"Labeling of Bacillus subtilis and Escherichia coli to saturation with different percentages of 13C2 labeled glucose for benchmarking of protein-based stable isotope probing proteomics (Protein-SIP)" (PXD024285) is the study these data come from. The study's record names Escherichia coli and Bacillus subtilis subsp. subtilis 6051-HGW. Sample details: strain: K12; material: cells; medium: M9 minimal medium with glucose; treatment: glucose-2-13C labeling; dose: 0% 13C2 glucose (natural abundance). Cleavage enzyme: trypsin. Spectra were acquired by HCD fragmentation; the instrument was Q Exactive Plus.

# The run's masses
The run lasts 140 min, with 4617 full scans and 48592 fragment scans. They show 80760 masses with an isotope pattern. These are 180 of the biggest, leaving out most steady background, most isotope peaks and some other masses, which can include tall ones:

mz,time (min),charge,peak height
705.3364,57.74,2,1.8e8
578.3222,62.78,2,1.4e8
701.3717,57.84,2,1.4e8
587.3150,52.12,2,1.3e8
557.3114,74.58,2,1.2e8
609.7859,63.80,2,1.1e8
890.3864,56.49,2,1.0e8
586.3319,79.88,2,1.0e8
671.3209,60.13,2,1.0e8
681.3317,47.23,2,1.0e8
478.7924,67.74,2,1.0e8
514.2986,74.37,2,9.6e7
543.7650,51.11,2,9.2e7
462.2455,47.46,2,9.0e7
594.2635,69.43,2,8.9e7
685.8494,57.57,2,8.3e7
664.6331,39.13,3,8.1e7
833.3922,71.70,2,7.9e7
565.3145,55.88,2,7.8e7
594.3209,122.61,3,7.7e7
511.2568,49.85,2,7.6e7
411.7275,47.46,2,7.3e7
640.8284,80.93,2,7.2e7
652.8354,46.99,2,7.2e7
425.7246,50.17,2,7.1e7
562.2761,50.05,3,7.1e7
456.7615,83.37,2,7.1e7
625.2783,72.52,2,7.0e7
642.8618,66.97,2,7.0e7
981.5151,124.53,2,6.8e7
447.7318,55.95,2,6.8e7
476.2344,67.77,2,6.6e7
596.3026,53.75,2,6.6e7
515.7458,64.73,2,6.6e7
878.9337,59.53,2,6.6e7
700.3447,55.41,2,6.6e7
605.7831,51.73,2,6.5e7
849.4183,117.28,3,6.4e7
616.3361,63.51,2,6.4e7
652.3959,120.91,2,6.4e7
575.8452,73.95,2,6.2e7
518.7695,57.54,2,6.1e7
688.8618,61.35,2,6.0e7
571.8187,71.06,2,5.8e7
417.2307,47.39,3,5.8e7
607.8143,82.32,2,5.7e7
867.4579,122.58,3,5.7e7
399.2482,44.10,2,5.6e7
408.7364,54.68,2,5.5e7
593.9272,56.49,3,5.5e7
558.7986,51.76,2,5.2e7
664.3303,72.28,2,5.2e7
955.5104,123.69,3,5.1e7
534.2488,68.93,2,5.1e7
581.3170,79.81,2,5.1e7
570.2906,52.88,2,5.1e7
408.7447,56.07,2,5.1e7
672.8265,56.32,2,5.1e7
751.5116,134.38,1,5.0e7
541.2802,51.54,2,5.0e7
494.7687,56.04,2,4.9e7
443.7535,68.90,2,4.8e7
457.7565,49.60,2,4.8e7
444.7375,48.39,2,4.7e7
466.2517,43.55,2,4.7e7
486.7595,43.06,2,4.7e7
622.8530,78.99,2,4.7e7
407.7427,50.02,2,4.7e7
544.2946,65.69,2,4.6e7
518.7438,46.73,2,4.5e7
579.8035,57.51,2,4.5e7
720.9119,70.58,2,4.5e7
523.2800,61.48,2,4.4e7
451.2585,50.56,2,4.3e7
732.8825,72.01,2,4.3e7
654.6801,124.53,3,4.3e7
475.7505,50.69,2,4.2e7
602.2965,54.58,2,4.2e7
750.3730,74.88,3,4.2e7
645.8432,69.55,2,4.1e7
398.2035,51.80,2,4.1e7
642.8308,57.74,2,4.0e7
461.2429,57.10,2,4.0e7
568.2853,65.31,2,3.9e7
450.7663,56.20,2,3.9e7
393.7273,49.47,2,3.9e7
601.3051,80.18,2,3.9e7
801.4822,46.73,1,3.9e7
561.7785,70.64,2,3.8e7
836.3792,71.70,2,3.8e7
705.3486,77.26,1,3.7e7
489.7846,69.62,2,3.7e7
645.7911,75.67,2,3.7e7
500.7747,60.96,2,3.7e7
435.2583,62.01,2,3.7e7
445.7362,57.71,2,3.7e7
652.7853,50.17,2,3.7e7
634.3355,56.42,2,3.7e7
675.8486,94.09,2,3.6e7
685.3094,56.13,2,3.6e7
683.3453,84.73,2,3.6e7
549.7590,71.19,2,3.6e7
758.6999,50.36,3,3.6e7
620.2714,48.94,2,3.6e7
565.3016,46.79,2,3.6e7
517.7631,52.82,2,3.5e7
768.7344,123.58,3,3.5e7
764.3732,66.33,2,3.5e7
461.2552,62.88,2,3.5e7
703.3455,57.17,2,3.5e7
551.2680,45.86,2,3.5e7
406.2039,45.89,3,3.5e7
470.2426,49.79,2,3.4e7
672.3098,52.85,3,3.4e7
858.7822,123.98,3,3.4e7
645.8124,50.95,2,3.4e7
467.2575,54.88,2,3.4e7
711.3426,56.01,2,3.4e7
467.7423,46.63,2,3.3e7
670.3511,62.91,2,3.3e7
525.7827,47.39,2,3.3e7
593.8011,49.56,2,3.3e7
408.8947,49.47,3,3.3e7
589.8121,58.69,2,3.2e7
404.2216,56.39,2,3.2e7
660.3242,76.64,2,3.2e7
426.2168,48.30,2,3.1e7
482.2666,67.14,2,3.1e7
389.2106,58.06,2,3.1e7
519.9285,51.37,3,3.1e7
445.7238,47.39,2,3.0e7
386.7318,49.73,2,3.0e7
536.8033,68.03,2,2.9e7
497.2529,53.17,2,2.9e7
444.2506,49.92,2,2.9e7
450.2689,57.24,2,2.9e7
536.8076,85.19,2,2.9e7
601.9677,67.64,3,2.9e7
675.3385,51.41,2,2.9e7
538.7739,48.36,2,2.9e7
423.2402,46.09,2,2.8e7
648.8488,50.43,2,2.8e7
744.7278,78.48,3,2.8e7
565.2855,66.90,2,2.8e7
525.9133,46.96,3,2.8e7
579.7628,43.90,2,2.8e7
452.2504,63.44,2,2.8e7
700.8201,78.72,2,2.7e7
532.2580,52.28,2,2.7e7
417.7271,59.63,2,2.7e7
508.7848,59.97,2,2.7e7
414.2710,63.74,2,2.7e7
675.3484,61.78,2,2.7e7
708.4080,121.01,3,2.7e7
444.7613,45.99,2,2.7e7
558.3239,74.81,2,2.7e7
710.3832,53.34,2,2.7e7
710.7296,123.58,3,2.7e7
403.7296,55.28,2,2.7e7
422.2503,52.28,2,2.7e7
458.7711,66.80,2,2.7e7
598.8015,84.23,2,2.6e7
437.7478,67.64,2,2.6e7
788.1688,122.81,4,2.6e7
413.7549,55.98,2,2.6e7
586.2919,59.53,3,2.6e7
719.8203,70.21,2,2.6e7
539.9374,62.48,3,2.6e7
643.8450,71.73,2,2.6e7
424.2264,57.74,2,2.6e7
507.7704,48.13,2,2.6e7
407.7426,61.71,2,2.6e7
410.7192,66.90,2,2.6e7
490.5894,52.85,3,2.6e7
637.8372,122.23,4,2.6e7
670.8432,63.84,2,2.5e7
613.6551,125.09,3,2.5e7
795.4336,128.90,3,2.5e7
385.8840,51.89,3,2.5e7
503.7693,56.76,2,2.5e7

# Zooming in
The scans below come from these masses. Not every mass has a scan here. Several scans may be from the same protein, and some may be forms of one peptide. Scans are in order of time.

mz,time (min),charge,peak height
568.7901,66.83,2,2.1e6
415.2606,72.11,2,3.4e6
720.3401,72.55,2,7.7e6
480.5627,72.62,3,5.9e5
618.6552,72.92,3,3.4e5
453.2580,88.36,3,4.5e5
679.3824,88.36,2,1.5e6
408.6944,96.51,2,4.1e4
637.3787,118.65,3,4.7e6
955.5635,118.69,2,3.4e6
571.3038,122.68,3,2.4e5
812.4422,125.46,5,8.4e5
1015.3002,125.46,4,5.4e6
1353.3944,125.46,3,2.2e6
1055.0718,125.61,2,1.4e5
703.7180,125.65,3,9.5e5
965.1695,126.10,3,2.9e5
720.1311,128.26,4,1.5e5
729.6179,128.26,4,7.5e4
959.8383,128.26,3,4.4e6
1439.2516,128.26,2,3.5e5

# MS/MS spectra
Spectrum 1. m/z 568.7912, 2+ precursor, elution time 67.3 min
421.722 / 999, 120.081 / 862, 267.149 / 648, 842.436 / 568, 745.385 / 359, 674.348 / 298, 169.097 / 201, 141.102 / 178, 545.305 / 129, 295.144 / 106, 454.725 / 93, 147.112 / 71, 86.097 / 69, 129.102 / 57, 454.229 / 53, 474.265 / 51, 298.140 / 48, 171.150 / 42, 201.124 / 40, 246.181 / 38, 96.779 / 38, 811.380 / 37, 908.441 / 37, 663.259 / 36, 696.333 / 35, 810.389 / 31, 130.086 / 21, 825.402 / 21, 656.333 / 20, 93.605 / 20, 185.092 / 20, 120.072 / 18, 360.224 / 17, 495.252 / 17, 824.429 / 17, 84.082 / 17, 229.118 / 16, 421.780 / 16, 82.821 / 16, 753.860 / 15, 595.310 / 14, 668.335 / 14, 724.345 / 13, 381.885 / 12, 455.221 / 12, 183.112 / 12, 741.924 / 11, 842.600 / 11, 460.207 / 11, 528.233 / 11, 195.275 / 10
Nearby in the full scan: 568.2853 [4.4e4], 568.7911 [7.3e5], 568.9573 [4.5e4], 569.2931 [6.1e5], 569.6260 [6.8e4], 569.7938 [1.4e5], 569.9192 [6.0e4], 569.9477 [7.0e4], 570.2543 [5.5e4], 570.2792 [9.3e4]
Peptide call: FFPAEANGGVK
Reliability: confident, 99%
Matched peaks: 84.082 -> imm(K-NH3) | 120.081 -> imm(F) | 129.102 -> y(1)-H2O | 130.086 -> y(1)-NH3 | 141.102 -> internal PA-CO | 147.112 -> y(1) | 169.097 -> internal PA | 246.181 -> y(2) | 267.149 -> a(2) | 295.144 -> b(2) | 298.140 -> internal PAE | 360.224 -> y(4) | 421.722 -> y(9)^2 | 474.265 -> y(5) | 495.252 -> y(10)^2 | 545.305 -> y(6) | 656.333 -> y(7)-H2O | 674.348 -> y(7) | 745.385 -> y(8) | 824.429 -> y(9)-H2O | 825.402 -> y(9)-NH3 | 842.436 -> y(9)

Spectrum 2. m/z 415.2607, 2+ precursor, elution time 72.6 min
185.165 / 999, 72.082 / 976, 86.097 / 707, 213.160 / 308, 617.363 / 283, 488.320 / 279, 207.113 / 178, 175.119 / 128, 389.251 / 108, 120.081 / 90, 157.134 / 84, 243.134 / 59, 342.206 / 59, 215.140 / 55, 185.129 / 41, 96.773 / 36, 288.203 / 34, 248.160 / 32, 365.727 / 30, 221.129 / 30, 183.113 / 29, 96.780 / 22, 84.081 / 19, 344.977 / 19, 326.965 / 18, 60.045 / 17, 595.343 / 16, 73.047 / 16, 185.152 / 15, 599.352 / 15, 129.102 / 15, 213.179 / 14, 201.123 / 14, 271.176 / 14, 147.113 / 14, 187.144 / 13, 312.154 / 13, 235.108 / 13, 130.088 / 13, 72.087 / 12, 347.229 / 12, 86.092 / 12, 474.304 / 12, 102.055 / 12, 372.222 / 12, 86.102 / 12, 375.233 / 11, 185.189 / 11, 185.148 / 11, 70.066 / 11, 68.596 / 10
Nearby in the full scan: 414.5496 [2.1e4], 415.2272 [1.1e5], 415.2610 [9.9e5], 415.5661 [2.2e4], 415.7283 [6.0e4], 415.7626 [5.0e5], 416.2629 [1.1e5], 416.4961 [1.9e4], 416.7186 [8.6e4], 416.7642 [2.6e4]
Peptide call: VLEVTLR
Reliability: confident, 99%
Matched peaks: 72.082 -> imm(V) | 86.097 -> imm(L/I) | 102.055 -> imm(E) | 175.119 -> y(1) | 183.113 -> internal VT-H2O | 185.165 -> a(2) | 187.144 -> internal TL-CO | 201.123 -> internal VT | 213.160 -> b(2) | 215.140 -> internal TL | 243.134 -> internal LE | 271.176 -> y(2)-NH3 | 288.203 -> y(2) | 342.206 -> b(3) | 365.727 -> y(6)^2 | 372.222 -> y(3)-NH3 | 389.251 -> y(3) | 488.320 -> y(4) | 599.352 -> y(5)-H2O | 617.363 -> y(5)

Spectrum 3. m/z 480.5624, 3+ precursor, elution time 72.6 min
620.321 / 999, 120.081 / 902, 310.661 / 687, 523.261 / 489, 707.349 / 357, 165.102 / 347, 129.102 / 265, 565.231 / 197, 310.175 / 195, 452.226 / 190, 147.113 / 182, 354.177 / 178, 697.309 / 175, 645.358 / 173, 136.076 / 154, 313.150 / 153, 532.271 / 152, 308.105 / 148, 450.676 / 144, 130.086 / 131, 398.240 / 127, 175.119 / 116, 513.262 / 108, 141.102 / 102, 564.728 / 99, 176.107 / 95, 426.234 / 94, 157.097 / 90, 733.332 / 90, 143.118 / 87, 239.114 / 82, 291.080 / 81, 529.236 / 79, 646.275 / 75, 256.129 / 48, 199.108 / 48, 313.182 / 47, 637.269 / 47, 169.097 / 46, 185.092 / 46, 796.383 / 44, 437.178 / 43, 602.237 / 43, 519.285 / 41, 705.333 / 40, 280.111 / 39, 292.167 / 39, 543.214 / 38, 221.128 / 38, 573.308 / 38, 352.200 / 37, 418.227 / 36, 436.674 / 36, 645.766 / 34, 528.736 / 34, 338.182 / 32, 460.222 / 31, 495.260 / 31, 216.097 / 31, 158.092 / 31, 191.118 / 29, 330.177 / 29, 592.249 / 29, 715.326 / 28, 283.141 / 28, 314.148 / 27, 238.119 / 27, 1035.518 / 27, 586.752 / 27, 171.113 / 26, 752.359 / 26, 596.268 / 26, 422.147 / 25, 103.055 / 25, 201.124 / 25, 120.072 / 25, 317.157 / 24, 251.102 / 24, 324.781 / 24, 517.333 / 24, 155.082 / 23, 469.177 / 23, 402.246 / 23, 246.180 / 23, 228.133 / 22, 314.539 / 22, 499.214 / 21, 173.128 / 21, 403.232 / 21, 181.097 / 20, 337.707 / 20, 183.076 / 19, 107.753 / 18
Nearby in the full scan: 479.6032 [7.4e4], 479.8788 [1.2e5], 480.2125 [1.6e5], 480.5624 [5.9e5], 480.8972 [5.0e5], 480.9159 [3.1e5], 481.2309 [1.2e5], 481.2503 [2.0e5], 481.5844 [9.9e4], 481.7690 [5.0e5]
Peptide call: FC[Carbamidomethyl]PTGGISPANYR
Reliability: confident, 99%
Matched peaks: 120.081 -> imm(F) | 136.076 -> imm(Y) | 141.102 -> internal PA-CO | 143.118 -> internal GI-CO | 157.097 -> internal SP-CO | 158.092 -> y(1)-NH3 | 169.097 -> internal PA | 171.113 -> internal GI | 173.128 -> internal IS-CO | 175.119 -> y(1) | 181.097 -> internal PT-H2O | 185.092 -> internal SP | 199.108 -> internal PT | 201.124 -> internal IS | 216.097 -> internal TGG | 228.133 -> internal GGI | 238.119 -> internal PTG-H2O | 256.129 -> internal PTG | 280.111 -> a(2) | 283.141 -> internal PAN | 308.105 -> b(2) | 310.661 -> y(5)^2 | 313.150 -> internal PTGG | 338.182 -> y(2) | 354.177 -> y(6)^2 | 426.234 -> internal PTGGI | 452.226 -> y(3) | 513.262 -> internal PTGGIS | 523.261 -> y(4) | 602.237 -> b(6)-H2O | 620.321 -> y(5) | 705.333 -> a(7) | 707.349 -> y(6) | 715.326 -> b(7)-H2O | 733.332 -> b(7) | 1035.518 -> y(10)
Further peaks fit a co-eluting peptide: THLTEDVINAAEK, charge 3, m/z 480.92; its peaks: 147.113 -> y(1) | 239.114 -> b(2) | 352.200 -> b(3) | 418.227 -> y(4) | 532.271 -> y(5) | 645.358 -> y(6) | 697.309 -> b(6) | 796.383 -> b(7)

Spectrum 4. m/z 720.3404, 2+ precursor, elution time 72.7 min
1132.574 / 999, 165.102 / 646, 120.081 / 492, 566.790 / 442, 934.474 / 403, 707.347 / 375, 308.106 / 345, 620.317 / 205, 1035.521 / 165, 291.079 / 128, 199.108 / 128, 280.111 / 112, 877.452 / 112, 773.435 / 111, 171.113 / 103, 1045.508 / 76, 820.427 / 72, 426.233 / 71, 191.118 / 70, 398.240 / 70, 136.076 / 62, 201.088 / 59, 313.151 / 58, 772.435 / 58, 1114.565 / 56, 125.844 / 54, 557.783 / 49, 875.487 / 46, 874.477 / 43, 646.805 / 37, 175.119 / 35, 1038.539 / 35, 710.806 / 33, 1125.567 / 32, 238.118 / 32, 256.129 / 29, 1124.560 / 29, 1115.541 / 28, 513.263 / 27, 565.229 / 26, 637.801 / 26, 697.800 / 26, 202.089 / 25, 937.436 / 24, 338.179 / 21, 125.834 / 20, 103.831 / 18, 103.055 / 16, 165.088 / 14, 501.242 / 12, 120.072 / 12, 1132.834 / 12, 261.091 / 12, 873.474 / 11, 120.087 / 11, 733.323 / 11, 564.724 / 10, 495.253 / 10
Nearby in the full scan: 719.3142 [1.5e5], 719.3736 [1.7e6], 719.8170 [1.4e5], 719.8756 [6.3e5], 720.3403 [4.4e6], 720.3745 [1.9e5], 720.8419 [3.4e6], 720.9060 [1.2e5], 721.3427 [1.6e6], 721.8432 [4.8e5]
The same neutral mass as scan 3, in a different charge state and at about the same time. Recurring here: scan 3's b(2), y(1), y(2), y(5), y(6) and y(10).
Peptide call: FC[Carbamidomethyl]PTGGISPANYR
Reliability: confident, 99%
Matched peaks: 120.081 -> imm(F) | 136.076 -> imm(Y) | 171.113 -> internal GI | 175.119 -> y(1) | 199.108 -> internal PT | 238.118 -> internal PTG-H2O | 256.129 -> internal PTG | 280.111 -> a(2) | 308.106 -> b(2) | 313.151 -> internal PTGG | 338.179 -> y(2) | 426.233 -> internal PTGGI | 513.263 -> internal PTGGIS | 557.783 -> y(11)-H2O^2 | 566.790 -> y(11)^2 | 620.317 -> y(5) | 637.801 -> y(12)-H2O^2 | 646.805 -> y(12)^2 | 707.347 -> y(6) | 820.427 -> y(7) | 877.452 -> y(8) | 934.474 -> y(9) | 1035.521 -> y(10) | 1114.565 -> y(11)-H2O | 1115.541 -> y(11)-NH3 | 1132.574 -> y(11)

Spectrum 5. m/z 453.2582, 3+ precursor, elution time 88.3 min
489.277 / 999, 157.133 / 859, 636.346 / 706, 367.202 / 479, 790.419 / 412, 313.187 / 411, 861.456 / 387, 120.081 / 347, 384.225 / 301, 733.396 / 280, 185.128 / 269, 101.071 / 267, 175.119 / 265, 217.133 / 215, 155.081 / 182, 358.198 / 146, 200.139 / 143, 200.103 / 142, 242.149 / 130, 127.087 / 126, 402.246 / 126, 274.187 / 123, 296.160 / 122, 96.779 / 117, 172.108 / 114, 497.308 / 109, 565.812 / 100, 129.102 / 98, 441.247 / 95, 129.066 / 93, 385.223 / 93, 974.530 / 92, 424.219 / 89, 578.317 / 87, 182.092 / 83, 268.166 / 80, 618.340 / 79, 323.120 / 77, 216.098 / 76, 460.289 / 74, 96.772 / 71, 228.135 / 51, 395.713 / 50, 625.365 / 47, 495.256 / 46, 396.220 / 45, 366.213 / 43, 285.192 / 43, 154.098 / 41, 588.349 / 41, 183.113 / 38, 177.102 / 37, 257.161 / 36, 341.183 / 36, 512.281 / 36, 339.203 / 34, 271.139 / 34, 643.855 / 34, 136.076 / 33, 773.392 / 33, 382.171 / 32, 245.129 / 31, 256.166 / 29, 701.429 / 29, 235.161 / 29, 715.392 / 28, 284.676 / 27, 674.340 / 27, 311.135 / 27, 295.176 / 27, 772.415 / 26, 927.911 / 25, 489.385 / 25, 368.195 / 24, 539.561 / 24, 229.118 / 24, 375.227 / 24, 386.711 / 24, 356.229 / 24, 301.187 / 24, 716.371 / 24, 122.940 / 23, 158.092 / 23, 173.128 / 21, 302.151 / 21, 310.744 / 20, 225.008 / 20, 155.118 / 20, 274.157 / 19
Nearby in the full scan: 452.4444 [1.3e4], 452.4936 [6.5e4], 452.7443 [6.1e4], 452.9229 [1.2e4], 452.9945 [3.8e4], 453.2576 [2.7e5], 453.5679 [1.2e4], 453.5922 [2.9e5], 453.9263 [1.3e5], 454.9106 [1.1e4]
Peptide call: ALQAIAGPFSQVR
Reliability: confident, 99%
Matched peaks: 101.071 -> imm(Q) | 120.081 -> imm(F) | 127.087 -> internal GP-CO | 129.066 -> internal AG | 155.081 -> internal GP | 157.133 -> a(2) | 158.092 -> y(1)-NH3 | 172.108 -> internal QA-CO | 175.119 -> y(1) | 185.128 -> b(2) | 200.103 -> internal QA | 200.139 -> internal QV-CO | 216.098 -> internal SQ | 217.133 -> internal PF-CO | 228.135 -> internal QV | 242.149 -> internal LQ | 245.129 -> internal PF | 256.166 -> internal AIA | 257.161 -> y(2)-NH3 | 274.187 -> y(2) | 285.192 -> a(3) | 295.176 -> b(3)-H2O | 296.160 -> b(3)-NH3 | 302.151 -> internal GPF | 313.187 -> b(3) | 339.203 -> internal IAGP | 356.229 -> a(4) | 358.198 -> y(6)-H2O^2 | 366.213 -> b(4)-H2O | 367.202 -> y(6)^2 | 384.225 -> b(4) | 385.223 -> y(3)-NH3 | 386.711 -> y(7)-H2O^2 | 395.713 -> y(7)^2 | 402.246 -> y(3) | 489.277 -> y(4) | 497.308 -> b(5) | 578.317 -> y(11)-H2O^2 | 618.340 -> y(5)-H2O | 625.365 -> b(7) | 636.346 -> y(5) | 715.392 -> y(6)-H2O | 716.371 -> y(6)-NH3 | 733.396 -> y(6) | 772.415 -> y(7)-H2O | 773.392 -> y(7)-NH3 | 790.419 -> y(7) | 861.456 -> y(8)

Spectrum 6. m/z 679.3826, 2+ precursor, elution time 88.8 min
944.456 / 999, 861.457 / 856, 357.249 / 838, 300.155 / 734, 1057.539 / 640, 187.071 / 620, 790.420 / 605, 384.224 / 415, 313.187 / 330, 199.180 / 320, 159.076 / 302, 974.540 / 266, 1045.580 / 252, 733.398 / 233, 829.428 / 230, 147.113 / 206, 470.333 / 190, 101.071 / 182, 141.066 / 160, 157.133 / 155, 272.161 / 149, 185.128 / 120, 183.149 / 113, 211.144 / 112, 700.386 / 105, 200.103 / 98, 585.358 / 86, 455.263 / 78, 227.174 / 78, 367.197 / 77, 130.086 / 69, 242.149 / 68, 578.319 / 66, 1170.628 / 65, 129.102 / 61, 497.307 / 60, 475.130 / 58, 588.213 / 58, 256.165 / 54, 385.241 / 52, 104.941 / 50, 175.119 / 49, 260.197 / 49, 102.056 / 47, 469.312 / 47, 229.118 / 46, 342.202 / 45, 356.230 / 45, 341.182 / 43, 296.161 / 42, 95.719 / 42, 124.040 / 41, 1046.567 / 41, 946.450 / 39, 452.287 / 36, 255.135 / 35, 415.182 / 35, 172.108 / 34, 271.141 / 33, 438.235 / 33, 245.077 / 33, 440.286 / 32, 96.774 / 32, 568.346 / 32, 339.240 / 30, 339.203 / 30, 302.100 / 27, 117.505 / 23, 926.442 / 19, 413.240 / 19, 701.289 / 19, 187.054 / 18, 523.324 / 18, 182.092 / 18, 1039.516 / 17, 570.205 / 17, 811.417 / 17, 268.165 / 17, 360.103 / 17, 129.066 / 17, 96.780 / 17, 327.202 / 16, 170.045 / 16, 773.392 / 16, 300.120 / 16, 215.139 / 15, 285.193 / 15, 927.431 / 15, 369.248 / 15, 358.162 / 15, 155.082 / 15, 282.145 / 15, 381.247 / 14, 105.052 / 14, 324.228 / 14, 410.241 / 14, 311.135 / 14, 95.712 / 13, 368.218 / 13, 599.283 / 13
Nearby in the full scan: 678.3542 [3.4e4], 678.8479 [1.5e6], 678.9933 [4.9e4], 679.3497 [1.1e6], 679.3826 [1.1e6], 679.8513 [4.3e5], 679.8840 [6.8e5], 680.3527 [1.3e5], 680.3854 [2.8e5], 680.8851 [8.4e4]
Same neutral mass as scan 5, in a different charge state. Shared peaks include scan 5's b(2), b(3), b(4), b(5), y(1), y(6), y(7) and y(8).
Peptide call: ALQAIAGPFSQVR
Reliability: confident, 99%
Matched peaks: 101.071 -> imm(Q) | 157.133 -> a(2) | 175.119 -> y(1) | 185.128 -> b(2) | 242.149 -> internal IAG | 256.165 -> internal AIA | 285.193 -> a(3) | 296.161 -> b(3)-NH3 | 313.187 -> b(3) | 339.203 -> internal IAGP | 356.230 -> a(4) | 384.224 -> b(4) | 469.312 -> a(5) | 497.307 -> b(5) | 568.346 -> b(6) | 578.319 -> y(11)-H2O^2 | 733.398 -> y(6) | 773.392 -> y(7)-NH3 | 790.420 -> y(7) | 861.457 -> y(8) | 974.540 -> y(9) | 1045.580 -> y(10)
Further peaks fit a co-eluting peptide: GEIIDEDDLPIK, charge 2, m/z 678.85; its peaks: 147.113 -> y(1) | 187.071 -> b(2) | 260.197 -> y(2) | 300.155 -> b(3) | 357.249 -> y(3) | 413.240 -> b(4) | 470.333 -> y(4) | 585.358 -> y(5) | 700.386 -> y(6) | 829.428 -> y(7) | 944.456 -> y(8) | 1057.539 -> y(9) | 1170.628 -> y(10)

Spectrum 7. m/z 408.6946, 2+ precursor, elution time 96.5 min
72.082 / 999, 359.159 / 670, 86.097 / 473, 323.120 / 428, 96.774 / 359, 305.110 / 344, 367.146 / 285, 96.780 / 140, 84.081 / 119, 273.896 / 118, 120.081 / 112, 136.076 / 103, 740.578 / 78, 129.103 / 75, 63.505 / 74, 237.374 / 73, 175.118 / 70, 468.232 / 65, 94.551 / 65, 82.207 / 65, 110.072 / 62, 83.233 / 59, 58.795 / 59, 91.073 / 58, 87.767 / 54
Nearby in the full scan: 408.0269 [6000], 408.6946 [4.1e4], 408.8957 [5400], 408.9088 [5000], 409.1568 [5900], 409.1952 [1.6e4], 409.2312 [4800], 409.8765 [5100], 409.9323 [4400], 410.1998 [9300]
Peptide call: not identified

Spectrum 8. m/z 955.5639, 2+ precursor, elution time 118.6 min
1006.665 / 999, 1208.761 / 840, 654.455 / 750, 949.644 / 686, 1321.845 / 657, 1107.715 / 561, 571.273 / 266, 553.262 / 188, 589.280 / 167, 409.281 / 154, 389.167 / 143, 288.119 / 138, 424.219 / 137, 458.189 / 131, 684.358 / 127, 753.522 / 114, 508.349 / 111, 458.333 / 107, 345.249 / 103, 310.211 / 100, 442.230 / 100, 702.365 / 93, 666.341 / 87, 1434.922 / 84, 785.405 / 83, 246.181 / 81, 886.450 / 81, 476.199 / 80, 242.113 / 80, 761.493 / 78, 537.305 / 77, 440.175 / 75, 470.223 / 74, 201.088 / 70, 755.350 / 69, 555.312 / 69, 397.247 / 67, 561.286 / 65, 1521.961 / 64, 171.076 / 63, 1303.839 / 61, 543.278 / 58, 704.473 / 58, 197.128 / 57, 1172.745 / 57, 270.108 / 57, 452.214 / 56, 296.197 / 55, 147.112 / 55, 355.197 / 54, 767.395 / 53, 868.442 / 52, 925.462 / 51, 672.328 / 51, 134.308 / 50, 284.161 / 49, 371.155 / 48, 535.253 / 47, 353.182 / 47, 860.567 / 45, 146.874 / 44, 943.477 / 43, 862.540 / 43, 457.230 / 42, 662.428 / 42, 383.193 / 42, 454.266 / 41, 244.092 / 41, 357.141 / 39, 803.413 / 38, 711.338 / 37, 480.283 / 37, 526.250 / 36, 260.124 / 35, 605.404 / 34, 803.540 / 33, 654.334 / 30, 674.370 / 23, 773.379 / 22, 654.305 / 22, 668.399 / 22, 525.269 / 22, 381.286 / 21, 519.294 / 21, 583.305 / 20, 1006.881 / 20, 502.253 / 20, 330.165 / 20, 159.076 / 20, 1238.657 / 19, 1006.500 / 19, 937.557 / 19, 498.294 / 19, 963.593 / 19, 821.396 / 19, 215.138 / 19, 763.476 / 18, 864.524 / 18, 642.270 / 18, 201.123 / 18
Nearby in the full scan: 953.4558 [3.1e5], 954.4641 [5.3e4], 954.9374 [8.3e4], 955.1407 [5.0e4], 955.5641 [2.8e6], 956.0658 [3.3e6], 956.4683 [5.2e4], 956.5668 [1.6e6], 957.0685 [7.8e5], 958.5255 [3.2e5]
Peptide call: TSAESILTTGPVVPVIVVK
Reliability: confident, 99%
Matched peaks: 147.112 -> y(1) | 159.076 -> internal SA | 171.076 -> b(2)-H2O | 197.128 -> internal PV | 201.088 -> internal AE | 201.123 -> internal SI | 215.138 -> internal LT | 242.113 -> b(3)-H2O | 246.181 -> y(2) | 260.124 -> b(3) | 270.108 -> internal SAE-H2O | 288.119 -> internal SAE | 296.197 -> internal PVV | 310.211 -> internal PVI | 330.165 -> internal ESI | 345.249 -> y(3) | 355.197 -> internal TGPV | 371.155 -> b(4)-H2O | 389.167 -> b(4) | 409.281 -> internal VPVI | 458.189 -> b(5)-H2O | 458.333 -> y(4) | 476.199 -> b(5) | 508.349 -> internal PVIVV | 561.286 -> a(6) | 571.273 -> b(6)-H2O | 589.280 -> b(6) | 605.404 -> internal PVVPVI | 654.455 -> y(6) | 674.370 -> a(7) | 684.358 -> b(7)-H2O | 702.365 -> b(7) | 753.522 -> y(7) | 785.405 -> b(8)-H2O | 803.413 -> b(8) | 886.450 -> b(9)-H2O | 943.477 -> b(10)-H2O | 949.644 -> y(9) | 1006.665 -> y(10) | 1107.715 -> y(11) | 1208.761 -> y(12) | 1238.657 -> b(13)-H2O | 1303.839 -> y(13)-H2O | 1321.845 -> y(13) | 1434.922 -> y(14) | 1521.961 -> y(15)

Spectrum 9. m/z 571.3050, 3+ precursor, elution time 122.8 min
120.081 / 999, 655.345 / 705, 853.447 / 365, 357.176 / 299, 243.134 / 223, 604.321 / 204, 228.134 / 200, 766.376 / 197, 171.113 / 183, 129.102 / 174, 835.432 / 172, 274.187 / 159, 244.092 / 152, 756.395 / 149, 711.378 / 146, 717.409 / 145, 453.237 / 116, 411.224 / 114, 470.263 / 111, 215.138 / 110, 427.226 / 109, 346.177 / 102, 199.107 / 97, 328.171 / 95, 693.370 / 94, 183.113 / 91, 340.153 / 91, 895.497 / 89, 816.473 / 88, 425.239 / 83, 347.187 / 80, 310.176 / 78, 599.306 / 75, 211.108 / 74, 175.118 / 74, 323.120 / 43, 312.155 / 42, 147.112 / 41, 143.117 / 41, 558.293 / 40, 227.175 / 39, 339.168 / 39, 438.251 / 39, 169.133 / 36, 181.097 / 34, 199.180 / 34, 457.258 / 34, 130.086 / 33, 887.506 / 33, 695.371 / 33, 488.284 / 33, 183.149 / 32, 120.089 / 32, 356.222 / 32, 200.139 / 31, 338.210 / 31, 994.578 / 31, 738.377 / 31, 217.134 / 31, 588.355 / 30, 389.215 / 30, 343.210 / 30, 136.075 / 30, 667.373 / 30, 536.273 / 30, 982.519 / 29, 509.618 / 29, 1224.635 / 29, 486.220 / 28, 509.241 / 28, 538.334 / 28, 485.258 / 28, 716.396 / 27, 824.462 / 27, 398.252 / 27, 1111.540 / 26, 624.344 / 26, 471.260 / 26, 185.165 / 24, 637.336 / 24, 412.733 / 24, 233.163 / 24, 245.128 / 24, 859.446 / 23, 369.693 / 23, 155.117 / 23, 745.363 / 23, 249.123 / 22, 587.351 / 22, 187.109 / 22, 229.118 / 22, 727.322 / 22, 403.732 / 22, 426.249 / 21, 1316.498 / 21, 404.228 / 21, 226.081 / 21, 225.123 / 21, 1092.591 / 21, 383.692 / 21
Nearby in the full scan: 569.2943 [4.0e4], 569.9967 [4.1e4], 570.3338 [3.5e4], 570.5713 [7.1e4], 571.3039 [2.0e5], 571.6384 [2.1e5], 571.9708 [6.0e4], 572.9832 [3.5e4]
Peptide call: LNELLEFPTPFTYK
Reliability: confident, 99%
Matched peaks: 120.081 -> imm(F) | 129.102 -> y(1)-H2O | 130.086 -> y(1)-NH3 | 136.075 -> imm(Y) | 147.112 -> y(1) | 171.113 -> internal PT-CO | 181.097 -> internal PT-H2O | 199.107 -> internal PT | 199.180 -> internal LL-CO | 200.139 -> a(2) | 211.108 -> b(2)-NH3 | 215.138 -> internal EL-CO | 217.134 -> internal FP-CO | 225.123 -> internal EL-H2O | 226.081 -> internal NE-H2O | 227.175 -> internal LL | 228.134 -> b(2) | 243.134 -> internal EL | 244.092 -> internal NE | 245.128 -> internal FP | 249.123 -> internal FT | 310.176 -> y(2) | 339.168 -> b(3)-H2O | 340.153 -> b(3)-NH3 | 346.177 -> internal FPT | 357.176 -> b(3) | 369.693 -> y(6)-H2O^2 | 411.224 -> y(3) | 427.226 -> y(7)^2 | 453.237 -> b(4)-NH3 | 470.263 -> b(4) | 485.258 -> internal ELLE | 509.241 -> internal PFTY | 558.293 -> y(4) | 637.336 -> y(5)-H2O | 655.345 -> y(5) | 738.377 -> y(6)-H2O | 756.395 -> y(6) | 835.432 -> y(7)-H2O | 853.447 -> y(7) | 1111.540 -> y(9)-H2O | 1224.635 -> y(10)-H2O

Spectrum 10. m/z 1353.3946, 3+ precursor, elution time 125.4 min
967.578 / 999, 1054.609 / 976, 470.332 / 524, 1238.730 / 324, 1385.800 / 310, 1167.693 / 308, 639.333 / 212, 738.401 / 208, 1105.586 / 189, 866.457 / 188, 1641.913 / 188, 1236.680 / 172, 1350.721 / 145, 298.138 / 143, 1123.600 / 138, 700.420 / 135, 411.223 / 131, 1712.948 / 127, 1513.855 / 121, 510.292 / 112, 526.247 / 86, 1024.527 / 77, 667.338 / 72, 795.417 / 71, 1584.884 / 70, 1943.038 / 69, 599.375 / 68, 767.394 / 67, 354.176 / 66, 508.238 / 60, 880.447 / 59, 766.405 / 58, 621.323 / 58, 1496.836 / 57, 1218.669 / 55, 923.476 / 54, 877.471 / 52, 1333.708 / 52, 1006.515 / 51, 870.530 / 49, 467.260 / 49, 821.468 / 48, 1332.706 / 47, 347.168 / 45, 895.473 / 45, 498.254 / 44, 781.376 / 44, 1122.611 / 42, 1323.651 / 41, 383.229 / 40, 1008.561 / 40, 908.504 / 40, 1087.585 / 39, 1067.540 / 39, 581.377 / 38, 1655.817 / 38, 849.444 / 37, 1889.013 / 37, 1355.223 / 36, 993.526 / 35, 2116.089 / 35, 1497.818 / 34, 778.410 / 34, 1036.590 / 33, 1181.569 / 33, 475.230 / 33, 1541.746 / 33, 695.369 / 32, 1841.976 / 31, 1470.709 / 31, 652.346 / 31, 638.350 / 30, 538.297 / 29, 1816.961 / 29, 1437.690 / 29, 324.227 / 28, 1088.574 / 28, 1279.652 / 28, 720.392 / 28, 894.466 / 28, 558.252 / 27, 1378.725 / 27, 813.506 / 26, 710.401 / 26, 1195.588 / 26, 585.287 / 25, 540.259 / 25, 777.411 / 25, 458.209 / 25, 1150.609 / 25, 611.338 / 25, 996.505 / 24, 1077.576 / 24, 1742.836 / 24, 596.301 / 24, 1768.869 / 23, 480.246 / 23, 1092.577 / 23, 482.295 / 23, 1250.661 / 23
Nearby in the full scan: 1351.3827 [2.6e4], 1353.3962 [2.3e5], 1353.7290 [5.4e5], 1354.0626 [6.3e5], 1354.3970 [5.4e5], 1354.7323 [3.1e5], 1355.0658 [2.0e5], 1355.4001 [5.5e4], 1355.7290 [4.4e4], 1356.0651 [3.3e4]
Peptide call: EVPEAIVGAGTVLNPQQLAEVTEAGAQFAISPGLTEPLLK
Reliability: confident, 99%
Matched peaks: 298.138 -> internal PEA | 324.227 -> internal PLL | 347.168 -> internal AQF | 354.176 -> internal PQQ | 411.223 -> internal PEAI | 467.260 -> internal PQQL | 470.332 -> y(4) | 498.254 -> a(5) | 508.238 -> b(5)-H2O | 510.292 -> internal PEAIV | 526.247 -> b(5) | 538.297 -> internal PQQLA | 599.375 -> y(5) | 611.338 -> a(6) | 621.323 -> b(6)-H2O | 639.333 -> b(6) | 667.338 -> internal PQQLAE | 700.420 -> y(6) | 710.401 -> a(7) | 720.392 -> b(7)-H2O | 738.401 -> b(7) | 777.411 -> b(8)-H2O | 795.417 -> b(8) | 813.506 -> y(7) | 821.468 -> y(16)^2 | 866.457 -> b(9) | 870.530 -> y(8) | 923.476 -> b(10) | 967.578 -> y(9) | 1006.515 -> b(11)-H2O | 1024.527 -> b(11) | 1036.590 -> y(10)-H2O | 1054.609 -> y(10) | 1077.576 -> y(21)-NH3^2 | 1105.586 -> b(12)-H2O | 1123.600 -> b(12) | 1167.693 -> y(11) | 1218.669 -> b(13)-H2O | 1236.680 -> b(13) | 1238.730 -> y(12) | 1332.706 -> b(14)-H2O | 1333.708 -> b(14)-H2O+i | 1350.721 -> b(14) | 1385.800 -> y(13) | 1496.836 -> y(14)-NH3 | 1513.855 -> y(14) | 1584.884 -> y(15) | 1641.913 -> y(16) | 1712.948 -> y(17) | 1816.961 -> b(18) | 1841.976 -> y(18) | 1943.038 -> y(19)

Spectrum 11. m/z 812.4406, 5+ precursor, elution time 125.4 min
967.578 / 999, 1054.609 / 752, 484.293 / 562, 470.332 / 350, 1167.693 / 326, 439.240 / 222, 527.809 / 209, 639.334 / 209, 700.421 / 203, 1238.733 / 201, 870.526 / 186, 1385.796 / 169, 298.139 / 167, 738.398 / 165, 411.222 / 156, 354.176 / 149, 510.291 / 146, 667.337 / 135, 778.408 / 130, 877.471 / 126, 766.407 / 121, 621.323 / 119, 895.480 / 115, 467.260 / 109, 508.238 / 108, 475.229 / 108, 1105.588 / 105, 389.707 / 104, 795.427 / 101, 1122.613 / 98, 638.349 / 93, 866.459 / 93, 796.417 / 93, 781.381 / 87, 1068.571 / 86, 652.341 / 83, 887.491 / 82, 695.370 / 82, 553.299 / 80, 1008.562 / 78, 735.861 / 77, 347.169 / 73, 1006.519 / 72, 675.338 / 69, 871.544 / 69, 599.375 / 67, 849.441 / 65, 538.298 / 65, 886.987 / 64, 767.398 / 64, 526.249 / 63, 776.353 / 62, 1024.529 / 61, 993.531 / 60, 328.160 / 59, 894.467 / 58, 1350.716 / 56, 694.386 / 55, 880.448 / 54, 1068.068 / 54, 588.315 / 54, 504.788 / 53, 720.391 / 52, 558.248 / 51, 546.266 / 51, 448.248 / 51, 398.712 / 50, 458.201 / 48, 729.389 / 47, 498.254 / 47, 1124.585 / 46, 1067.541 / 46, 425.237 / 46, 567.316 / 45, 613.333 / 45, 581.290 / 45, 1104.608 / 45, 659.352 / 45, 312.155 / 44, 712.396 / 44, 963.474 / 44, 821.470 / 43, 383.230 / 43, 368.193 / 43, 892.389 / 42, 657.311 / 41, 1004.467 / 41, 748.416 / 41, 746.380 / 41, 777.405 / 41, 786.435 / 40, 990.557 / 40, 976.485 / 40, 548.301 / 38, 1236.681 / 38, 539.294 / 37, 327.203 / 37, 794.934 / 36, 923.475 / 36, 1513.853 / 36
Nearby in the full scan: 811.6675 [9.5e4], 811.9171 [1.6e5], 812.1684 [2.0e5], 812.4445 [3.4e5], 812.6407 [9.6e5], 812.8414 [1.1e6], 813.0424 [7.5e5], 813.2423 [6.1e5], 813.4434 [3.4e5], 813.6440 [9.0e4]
Same neutral mass as scan 10, in a different charge state and at about the same time. The peaks in common include that scan's y(8), y(9), y(10), y(11), y(12), y(13), y(14) and y(16)^2.
Peptide call: EVPEAIVGAGTVLNPQQLAEVTEAGAQFAISPGLTEPLLK
Reliability: confident, 99%
Matched peaks: 298.139 -> internal PEA | 327.203 -> internal VLN | 328.160 -> internal AGAQ | 347.169 -> internal AQF | 354.176 -> internal PQQ | 411.222 -> internal PEAI | 467.260 -> internal PQQL | 470.332 -> y(4) | 484.293 -> y(9)^2 | 498.254 -> a(5) | 508.238 -> b(5)-H2O | 510.291 -> internal PEAIV | 526.249 -> b(5) | 527.809 -> y(10)^2 | 538.298 -> internal PQQLA | 599.375 -> y(5) | 621.323 -> b(6)-H2O | 639.334 -> b(6) | 667.337 -> internal PQQLAE | 700.421 -> y(6) | 720.391 -> b(7)-H2O | 738.398 -> b(7) | 777.405 -> b(8)-H2O | 795.427 -> b(8) | 821.470 -> y(16)^2 | 866.459 -> b(9) | 870.526 -> y(8) | 895.480 -> a(10) | 923.475 -> b(10) | 967.578 -> y(9) | 1006.519 -> b(11)-H2O | 1024.529 -> b(11) | 1054.609 -> y(10) | 1105.588 -> b(12)-H2O | 1167.693 -> y(11) | 1236.681 -> b(13) | 1238.733 -> y(12) | 1350.716 -> b(14) | 1385.796 -> y(13) | 1513.853 -> y(14)

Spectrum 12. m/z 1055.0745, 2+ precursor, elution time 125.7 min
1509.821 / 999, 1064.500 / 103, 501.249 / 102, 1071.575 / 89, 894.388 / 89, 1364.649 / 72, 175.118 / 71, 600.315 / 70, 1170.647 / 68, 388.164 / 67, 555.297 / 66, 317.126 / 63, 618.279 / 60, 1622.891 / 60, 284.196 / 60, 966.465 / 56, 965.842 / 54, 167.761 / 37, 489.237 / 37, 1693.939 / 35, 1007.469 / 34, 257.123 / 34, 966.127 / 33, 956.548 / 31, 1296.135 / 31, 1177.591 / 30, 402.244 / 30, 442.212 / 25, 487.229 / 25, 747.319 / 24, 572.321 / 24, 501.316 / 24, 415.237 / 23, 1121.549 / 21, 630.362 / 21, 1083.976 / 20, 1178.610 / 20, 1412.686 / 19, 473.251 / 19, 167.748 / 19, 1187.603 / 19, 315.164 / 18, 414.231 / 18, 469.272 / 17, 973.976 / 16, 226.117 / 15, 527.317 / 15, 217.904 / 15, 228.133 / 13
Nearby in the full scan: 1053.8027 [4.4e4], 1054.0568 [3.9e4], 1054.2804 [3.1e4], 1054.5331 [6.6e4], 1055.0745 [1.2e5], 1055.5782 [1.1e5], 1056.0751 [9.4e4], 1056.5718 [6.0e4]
Peptide call: VMGQALPELVDQVVEVVQR
Reliability: confident, 99%
Matched peaks: 175.118 -> y(1) | 228.133 -> internal QV | 257.123 -> internal GQA | 317.126 -> internal MGQ | 388.164 -> internal MGQA | 402.244 -> y(3) | 487.229 -> b(5) | 501.316 -> y(4) | 572.321 -> a(6) | 600.315 -> b(6) | 956.548 -> y(8) | 1071.575 -> y(9) | 1170.647 -> y(10) | 1509.821 -> y(13) | 1622.891 -> y(14) | 1693.939 -> y(15)

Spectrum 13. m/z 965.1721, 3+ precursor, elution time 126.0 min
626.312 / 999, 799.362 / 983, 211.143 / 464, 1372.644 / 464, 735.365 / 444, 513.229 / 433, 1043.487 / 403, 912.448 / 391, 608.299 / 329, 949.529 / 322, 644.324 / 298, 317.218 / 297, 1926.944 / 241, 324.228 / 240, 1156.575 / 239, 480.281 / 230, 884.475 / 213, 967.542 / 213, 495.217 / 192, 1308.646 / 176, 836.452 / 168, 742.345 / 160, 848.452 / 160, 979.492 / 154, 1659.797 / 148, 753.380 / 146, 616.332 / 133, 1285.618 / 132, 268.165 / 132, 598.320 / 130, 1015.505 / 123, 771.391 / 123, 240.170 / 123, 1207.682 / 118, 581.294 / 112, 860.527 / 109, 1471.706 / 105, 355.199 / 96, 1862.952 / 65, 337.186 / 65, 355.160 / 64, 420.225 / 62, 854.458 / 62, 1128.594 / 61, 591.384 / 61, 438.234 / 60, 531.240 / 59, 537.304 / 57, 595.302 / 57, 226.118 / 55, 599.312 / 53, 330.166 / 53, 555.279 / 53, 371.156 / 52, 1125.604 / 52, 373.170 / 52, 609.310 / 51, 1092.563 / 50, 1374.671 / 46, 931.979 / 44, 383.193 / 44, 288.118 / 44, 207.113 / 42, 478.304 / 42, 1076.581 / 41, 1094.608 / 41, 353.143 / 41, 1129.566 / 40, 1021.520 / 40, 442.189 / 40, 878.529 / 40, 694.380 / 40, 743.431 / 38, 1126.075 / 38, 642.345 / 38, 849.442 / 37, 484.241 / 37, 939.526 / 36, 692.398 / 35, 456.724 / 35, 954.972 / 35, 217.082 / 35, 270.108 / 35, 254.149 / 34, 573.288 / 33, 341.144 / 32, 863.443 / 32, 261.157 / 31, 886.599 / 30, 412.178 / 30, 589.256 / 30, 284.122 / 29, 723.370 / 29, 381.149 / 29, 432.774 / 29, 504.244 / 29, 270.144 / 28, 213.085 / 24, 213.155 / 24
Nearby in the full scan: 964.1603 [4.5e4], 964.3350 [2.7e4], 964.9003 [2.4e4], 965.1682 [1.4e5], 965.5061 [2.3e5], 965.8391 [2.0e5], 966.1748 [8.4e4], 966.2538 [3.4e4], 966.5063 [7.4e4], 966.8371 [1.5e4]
Peptide call: AATEGTIPLIPGISTVSELMLGM[Oxidation]DYGLK
Reliability: confident, 99%
Matched peaks: 211.143 -> internal IP | 217.082 -> internal SE | 226.118 -> b(3)-H2O | 268.165 -> internal IPG | 270.108 -> internal TEG-H2O | 288.118 -> internal TEG | 317.218 -> y(3) | 324.228 -> internal IPL | 330.166 -> internal SEL | 355.160 -> b(4)-H2O | 355.199 -> internal PGIS | 373.170 -> b(4) | 412.178 -> b(5)-H2O | 456.724 -> y(8)^2 | 478.304 -> internal PLIPG | 480.281 -> y(4) | 513.229 -> b(6)-H2O | 531.240 -> b(6) | 591.384 -> internal PLIPGI | 595.302 -> y(5) | 616.332 -> a(7) | 626.312 -> b(7)-H2O | 644.324 -> b(7) | 723.370 -> b(8)-H2O | 735.365 -> y(7)-CH4SO | 742.345 -> y(6) | 799.362 -> y(7) | 836.452 -> b(9)-H2O | 848.452 -> y(8)-CH4SO | 854.458 -> b(9) | 912.448 -> y(8) | 949.529 -> b(10)-H2O | 954.972 -> y(18)-H2O^2 | 967.542 -> b(10) | 979.492 -> y(9)-CH4SO | 1043.487 -> y(9) | 1125.604 -> y(21)^2 | 1156.575 -> y(10) | 1285.618 -> y(11) | 1308.646 -> y(12)-CH4SO | 1372.644 -> y(12) | 1471.706 -> y(13) | 1659.797 -> y(15) | 1862.952 -> y(18)-CH4SO | 1926.944 -> y(18)

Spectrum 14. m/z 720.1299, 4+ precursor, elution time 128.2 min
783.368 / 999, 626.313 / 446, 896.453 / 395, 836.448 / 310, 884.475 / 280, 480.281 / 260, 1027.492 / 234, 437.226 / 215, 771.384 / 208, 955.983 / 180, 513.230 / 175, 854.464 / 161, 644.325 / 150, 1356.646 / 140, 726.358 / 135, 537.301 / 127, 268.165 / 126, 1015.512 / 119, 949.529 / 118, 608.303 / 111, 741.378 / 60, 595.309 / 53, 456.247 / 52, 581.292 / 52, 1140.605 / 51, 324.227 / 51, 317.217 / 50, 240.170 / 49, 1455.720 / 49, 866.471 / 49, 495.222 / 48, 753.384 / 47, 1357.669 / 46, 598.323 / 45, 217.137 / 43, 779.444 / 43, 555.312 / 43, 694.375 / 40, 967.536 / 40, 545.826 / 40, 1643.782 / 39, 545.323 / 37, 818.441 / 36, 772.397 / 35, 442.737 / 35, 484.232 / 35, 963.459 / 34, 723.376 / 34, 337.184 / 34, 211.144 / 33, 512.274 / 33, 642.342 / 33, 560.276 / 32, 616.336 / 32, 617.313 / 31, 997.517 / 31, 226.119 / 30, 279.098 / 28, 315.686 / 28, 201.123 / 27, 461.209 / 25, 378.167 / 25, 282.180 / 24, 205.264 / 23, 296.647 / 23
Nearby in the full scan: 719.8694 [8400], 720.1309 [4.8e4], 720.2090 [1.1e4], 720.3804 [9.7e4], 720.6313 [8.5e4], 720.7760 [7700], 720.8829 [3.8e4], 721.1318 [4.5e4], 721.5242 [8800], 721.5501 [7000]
Compared with scan 13, the neutral mass is about 16.00 Da lighter. Recurring here: that scan's b(7), b(9), b(10), y(3), y(4) and y(5). Moved by the same mass: scan 13's y(7) to 783.368, y(8) to 896.453, y(9) to 1027.492, y(12) to 1356.646, y(13) to 1455.720.
Peptide call: AATEGTIPLIPGISTVSELMLGMDYGLK
Reliability: confident, 99%
Matched peaks: 201.123 -> internal IS | 211.144 -> internal IP | 226.119 -> b(3)-H2O | 268.165 -> internal IPG | 279.098 -> internal DY | 317.217 -> y(3) | 324.227 -> internal IPL | 456.247 -> internal PGIST | 461.209 -> internal SELM | 480.281 -> y(4) | 513.230 -> b(6)-H2O | 555.312 -> internal PGISTV | 595.309 -> y(5) | 626.313 -> b(7)-H2O | 644.325 -> b(7) | 741.378 -> b(8) | 783.368 -> y(7) | 836.448 -> b(9)-H2O | 854.464 -> b(9) | 896.453 -> y(8) | 949.529 -> b(10)-H2O | 955.983 -> y(18)^2 | 967.536 -> b(10) | 1027.492 -> y(9) | 1356.646 -> y(12) | 1455.720 -> y(13) | 1643.782 -> y(15)

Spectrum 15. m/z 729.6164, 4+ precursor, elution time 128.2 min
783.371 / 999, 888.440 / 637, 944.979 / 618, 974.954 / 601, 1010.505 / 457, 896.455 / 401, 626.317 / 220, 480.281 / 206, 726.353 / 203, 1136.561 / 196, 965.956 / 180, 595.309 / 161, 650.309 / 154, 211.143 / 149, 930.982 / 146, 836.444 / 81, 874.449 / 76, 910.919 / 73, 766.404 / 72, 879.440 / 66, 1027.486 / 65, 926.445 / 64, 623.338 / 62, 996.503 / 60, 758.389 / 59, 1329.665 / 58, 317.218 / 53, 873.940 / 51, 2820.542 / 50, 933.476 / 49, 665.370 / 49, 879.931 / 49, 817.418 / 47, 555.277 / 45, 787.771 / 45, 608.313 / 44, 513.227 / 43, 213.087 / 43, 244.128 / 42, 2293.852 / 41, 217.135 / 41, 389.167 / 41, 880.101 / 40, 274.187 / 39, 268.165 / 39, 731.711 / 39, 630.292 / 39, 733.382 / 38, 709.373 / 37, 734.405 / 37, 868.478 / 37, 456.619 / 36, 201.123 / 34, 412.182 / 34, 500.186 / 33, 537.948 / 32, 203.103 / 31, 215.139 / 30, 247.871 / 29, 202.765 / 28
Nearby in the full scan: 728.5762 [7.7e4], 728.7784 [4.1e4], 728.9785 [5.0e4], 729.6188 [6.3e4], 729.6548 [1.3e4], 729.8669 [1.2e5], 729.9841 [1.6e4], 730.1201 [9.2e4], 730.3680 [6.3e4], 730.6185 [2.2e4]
Peptide call: AATEGTIPLIPGISTVSELMLGMDYGLK with a calcium ion in place of two protons (+37.947 Da) (unlocalised)
Reliability: possible, 40%
Matched peaks: 201.123 -> internal IS | 211.143 -> internal IP | 215.139 -> internal TI | 244.128 -> b(3) | 268.165 -> internal IPG | 317.218 -> y(3) | 389.167 -> internal TEGT | 412.182 -> b(5)-H2O | 480.281 -> y(4) | 513.227 -> b(6)-H2O | 595.309 -> y(5) | 626.317 -> b(7)-H2O | 726.353 -> y(6) | 783.371 -> y(7) | 836.444 -> b(9)-H2O | 879.440 -> y(8)-NH3 | 896.455 -> y(8) | 926.445 -> y(17)^2 | 965.956 -> y(18)-H2O^2 | 974.954 -> y(18)^2 | 1027.486 -> y(9) | 1136.561 -> y(21)^2

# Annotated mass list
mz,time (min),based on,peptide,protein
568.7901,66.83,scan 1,FFPAEANGGVK,eda
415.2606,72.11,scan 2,VLEVTLR,eda
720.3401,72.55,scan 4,FC[Carbamidomethyl]PTGGISPANYR,eda
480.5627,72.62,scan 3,FC[Carbamidomethyl]PTGGISPANYR,eda
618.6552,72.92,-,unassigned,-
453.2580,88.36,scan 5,ALQAIAGPFSQVR,eda
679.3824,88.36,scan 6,ALQAIAGPFSQVR,eda
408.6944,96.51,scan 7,unassigned,-
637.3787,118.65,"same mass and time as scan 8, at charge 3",TSAESILTTGPVVPVIVVK,eda
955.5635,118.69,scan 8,TSAESILTTGPVVPVIVVK,eda
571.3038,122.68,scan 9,LNELLEFPTPFTYK,ybeD
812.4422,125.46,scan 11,EVPEAIVGAGTVLNPQQLAEVTEAGAQFAISPGLTEPLLK,eda
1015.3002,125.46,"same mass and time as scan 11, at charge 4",EVPEAIVGAGTVLNPQQLAEVTEAGAQFAISPGLTEPLLK,eda
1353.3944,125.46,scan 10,EVPEAIVGAGTVLNPQQLAEVTEAGAQFAISPGLTEPLLK,eda
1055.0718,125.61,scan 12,VMGQALPELVDQVVEVVQR,ybeD
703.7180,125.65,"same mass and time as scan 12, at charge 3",VMGQALPELVDQVVEVVQR,ybeD
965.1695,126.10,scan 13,AATEGTIPLIPGISTVSELMLGM[Oxidation]DYGLK,eda
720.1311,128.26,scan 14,AATEGTIPLIPGISTVSELMLGMDYGLK,eda
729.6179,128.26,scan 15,"AATEGTIPLIPGISTVSELMLGMDYGLK plus a calcium ion in place of two protons (+37.947 Da), site not determined (only a guess)","eda, if the peptide is right"
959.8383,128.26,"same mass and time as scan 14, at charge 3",AATEGTIPLIPGISTVSELMLGMDYGLK,eda
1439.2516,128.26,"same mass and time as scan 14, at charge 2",AATEGTIPLIPGISTVSELMLGMDYGLK,eda

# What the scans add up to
- Scans 1, 2, 3, 4, 5, 6, 8, 10, 11, 13 and 14: 7 peptides of KHG/KDPG aldolase (eda, P0A957). These scans cover residues 6-24, 43-49, 63-130 and 134-170 of its 213 residues. Scan 15 may belong here too.
- Scans 9 and 12: 2 peptides of UPF0250 protein YbeD (ybeD, P0A8J6). These scans cover residues 5-37 of its 87 residues.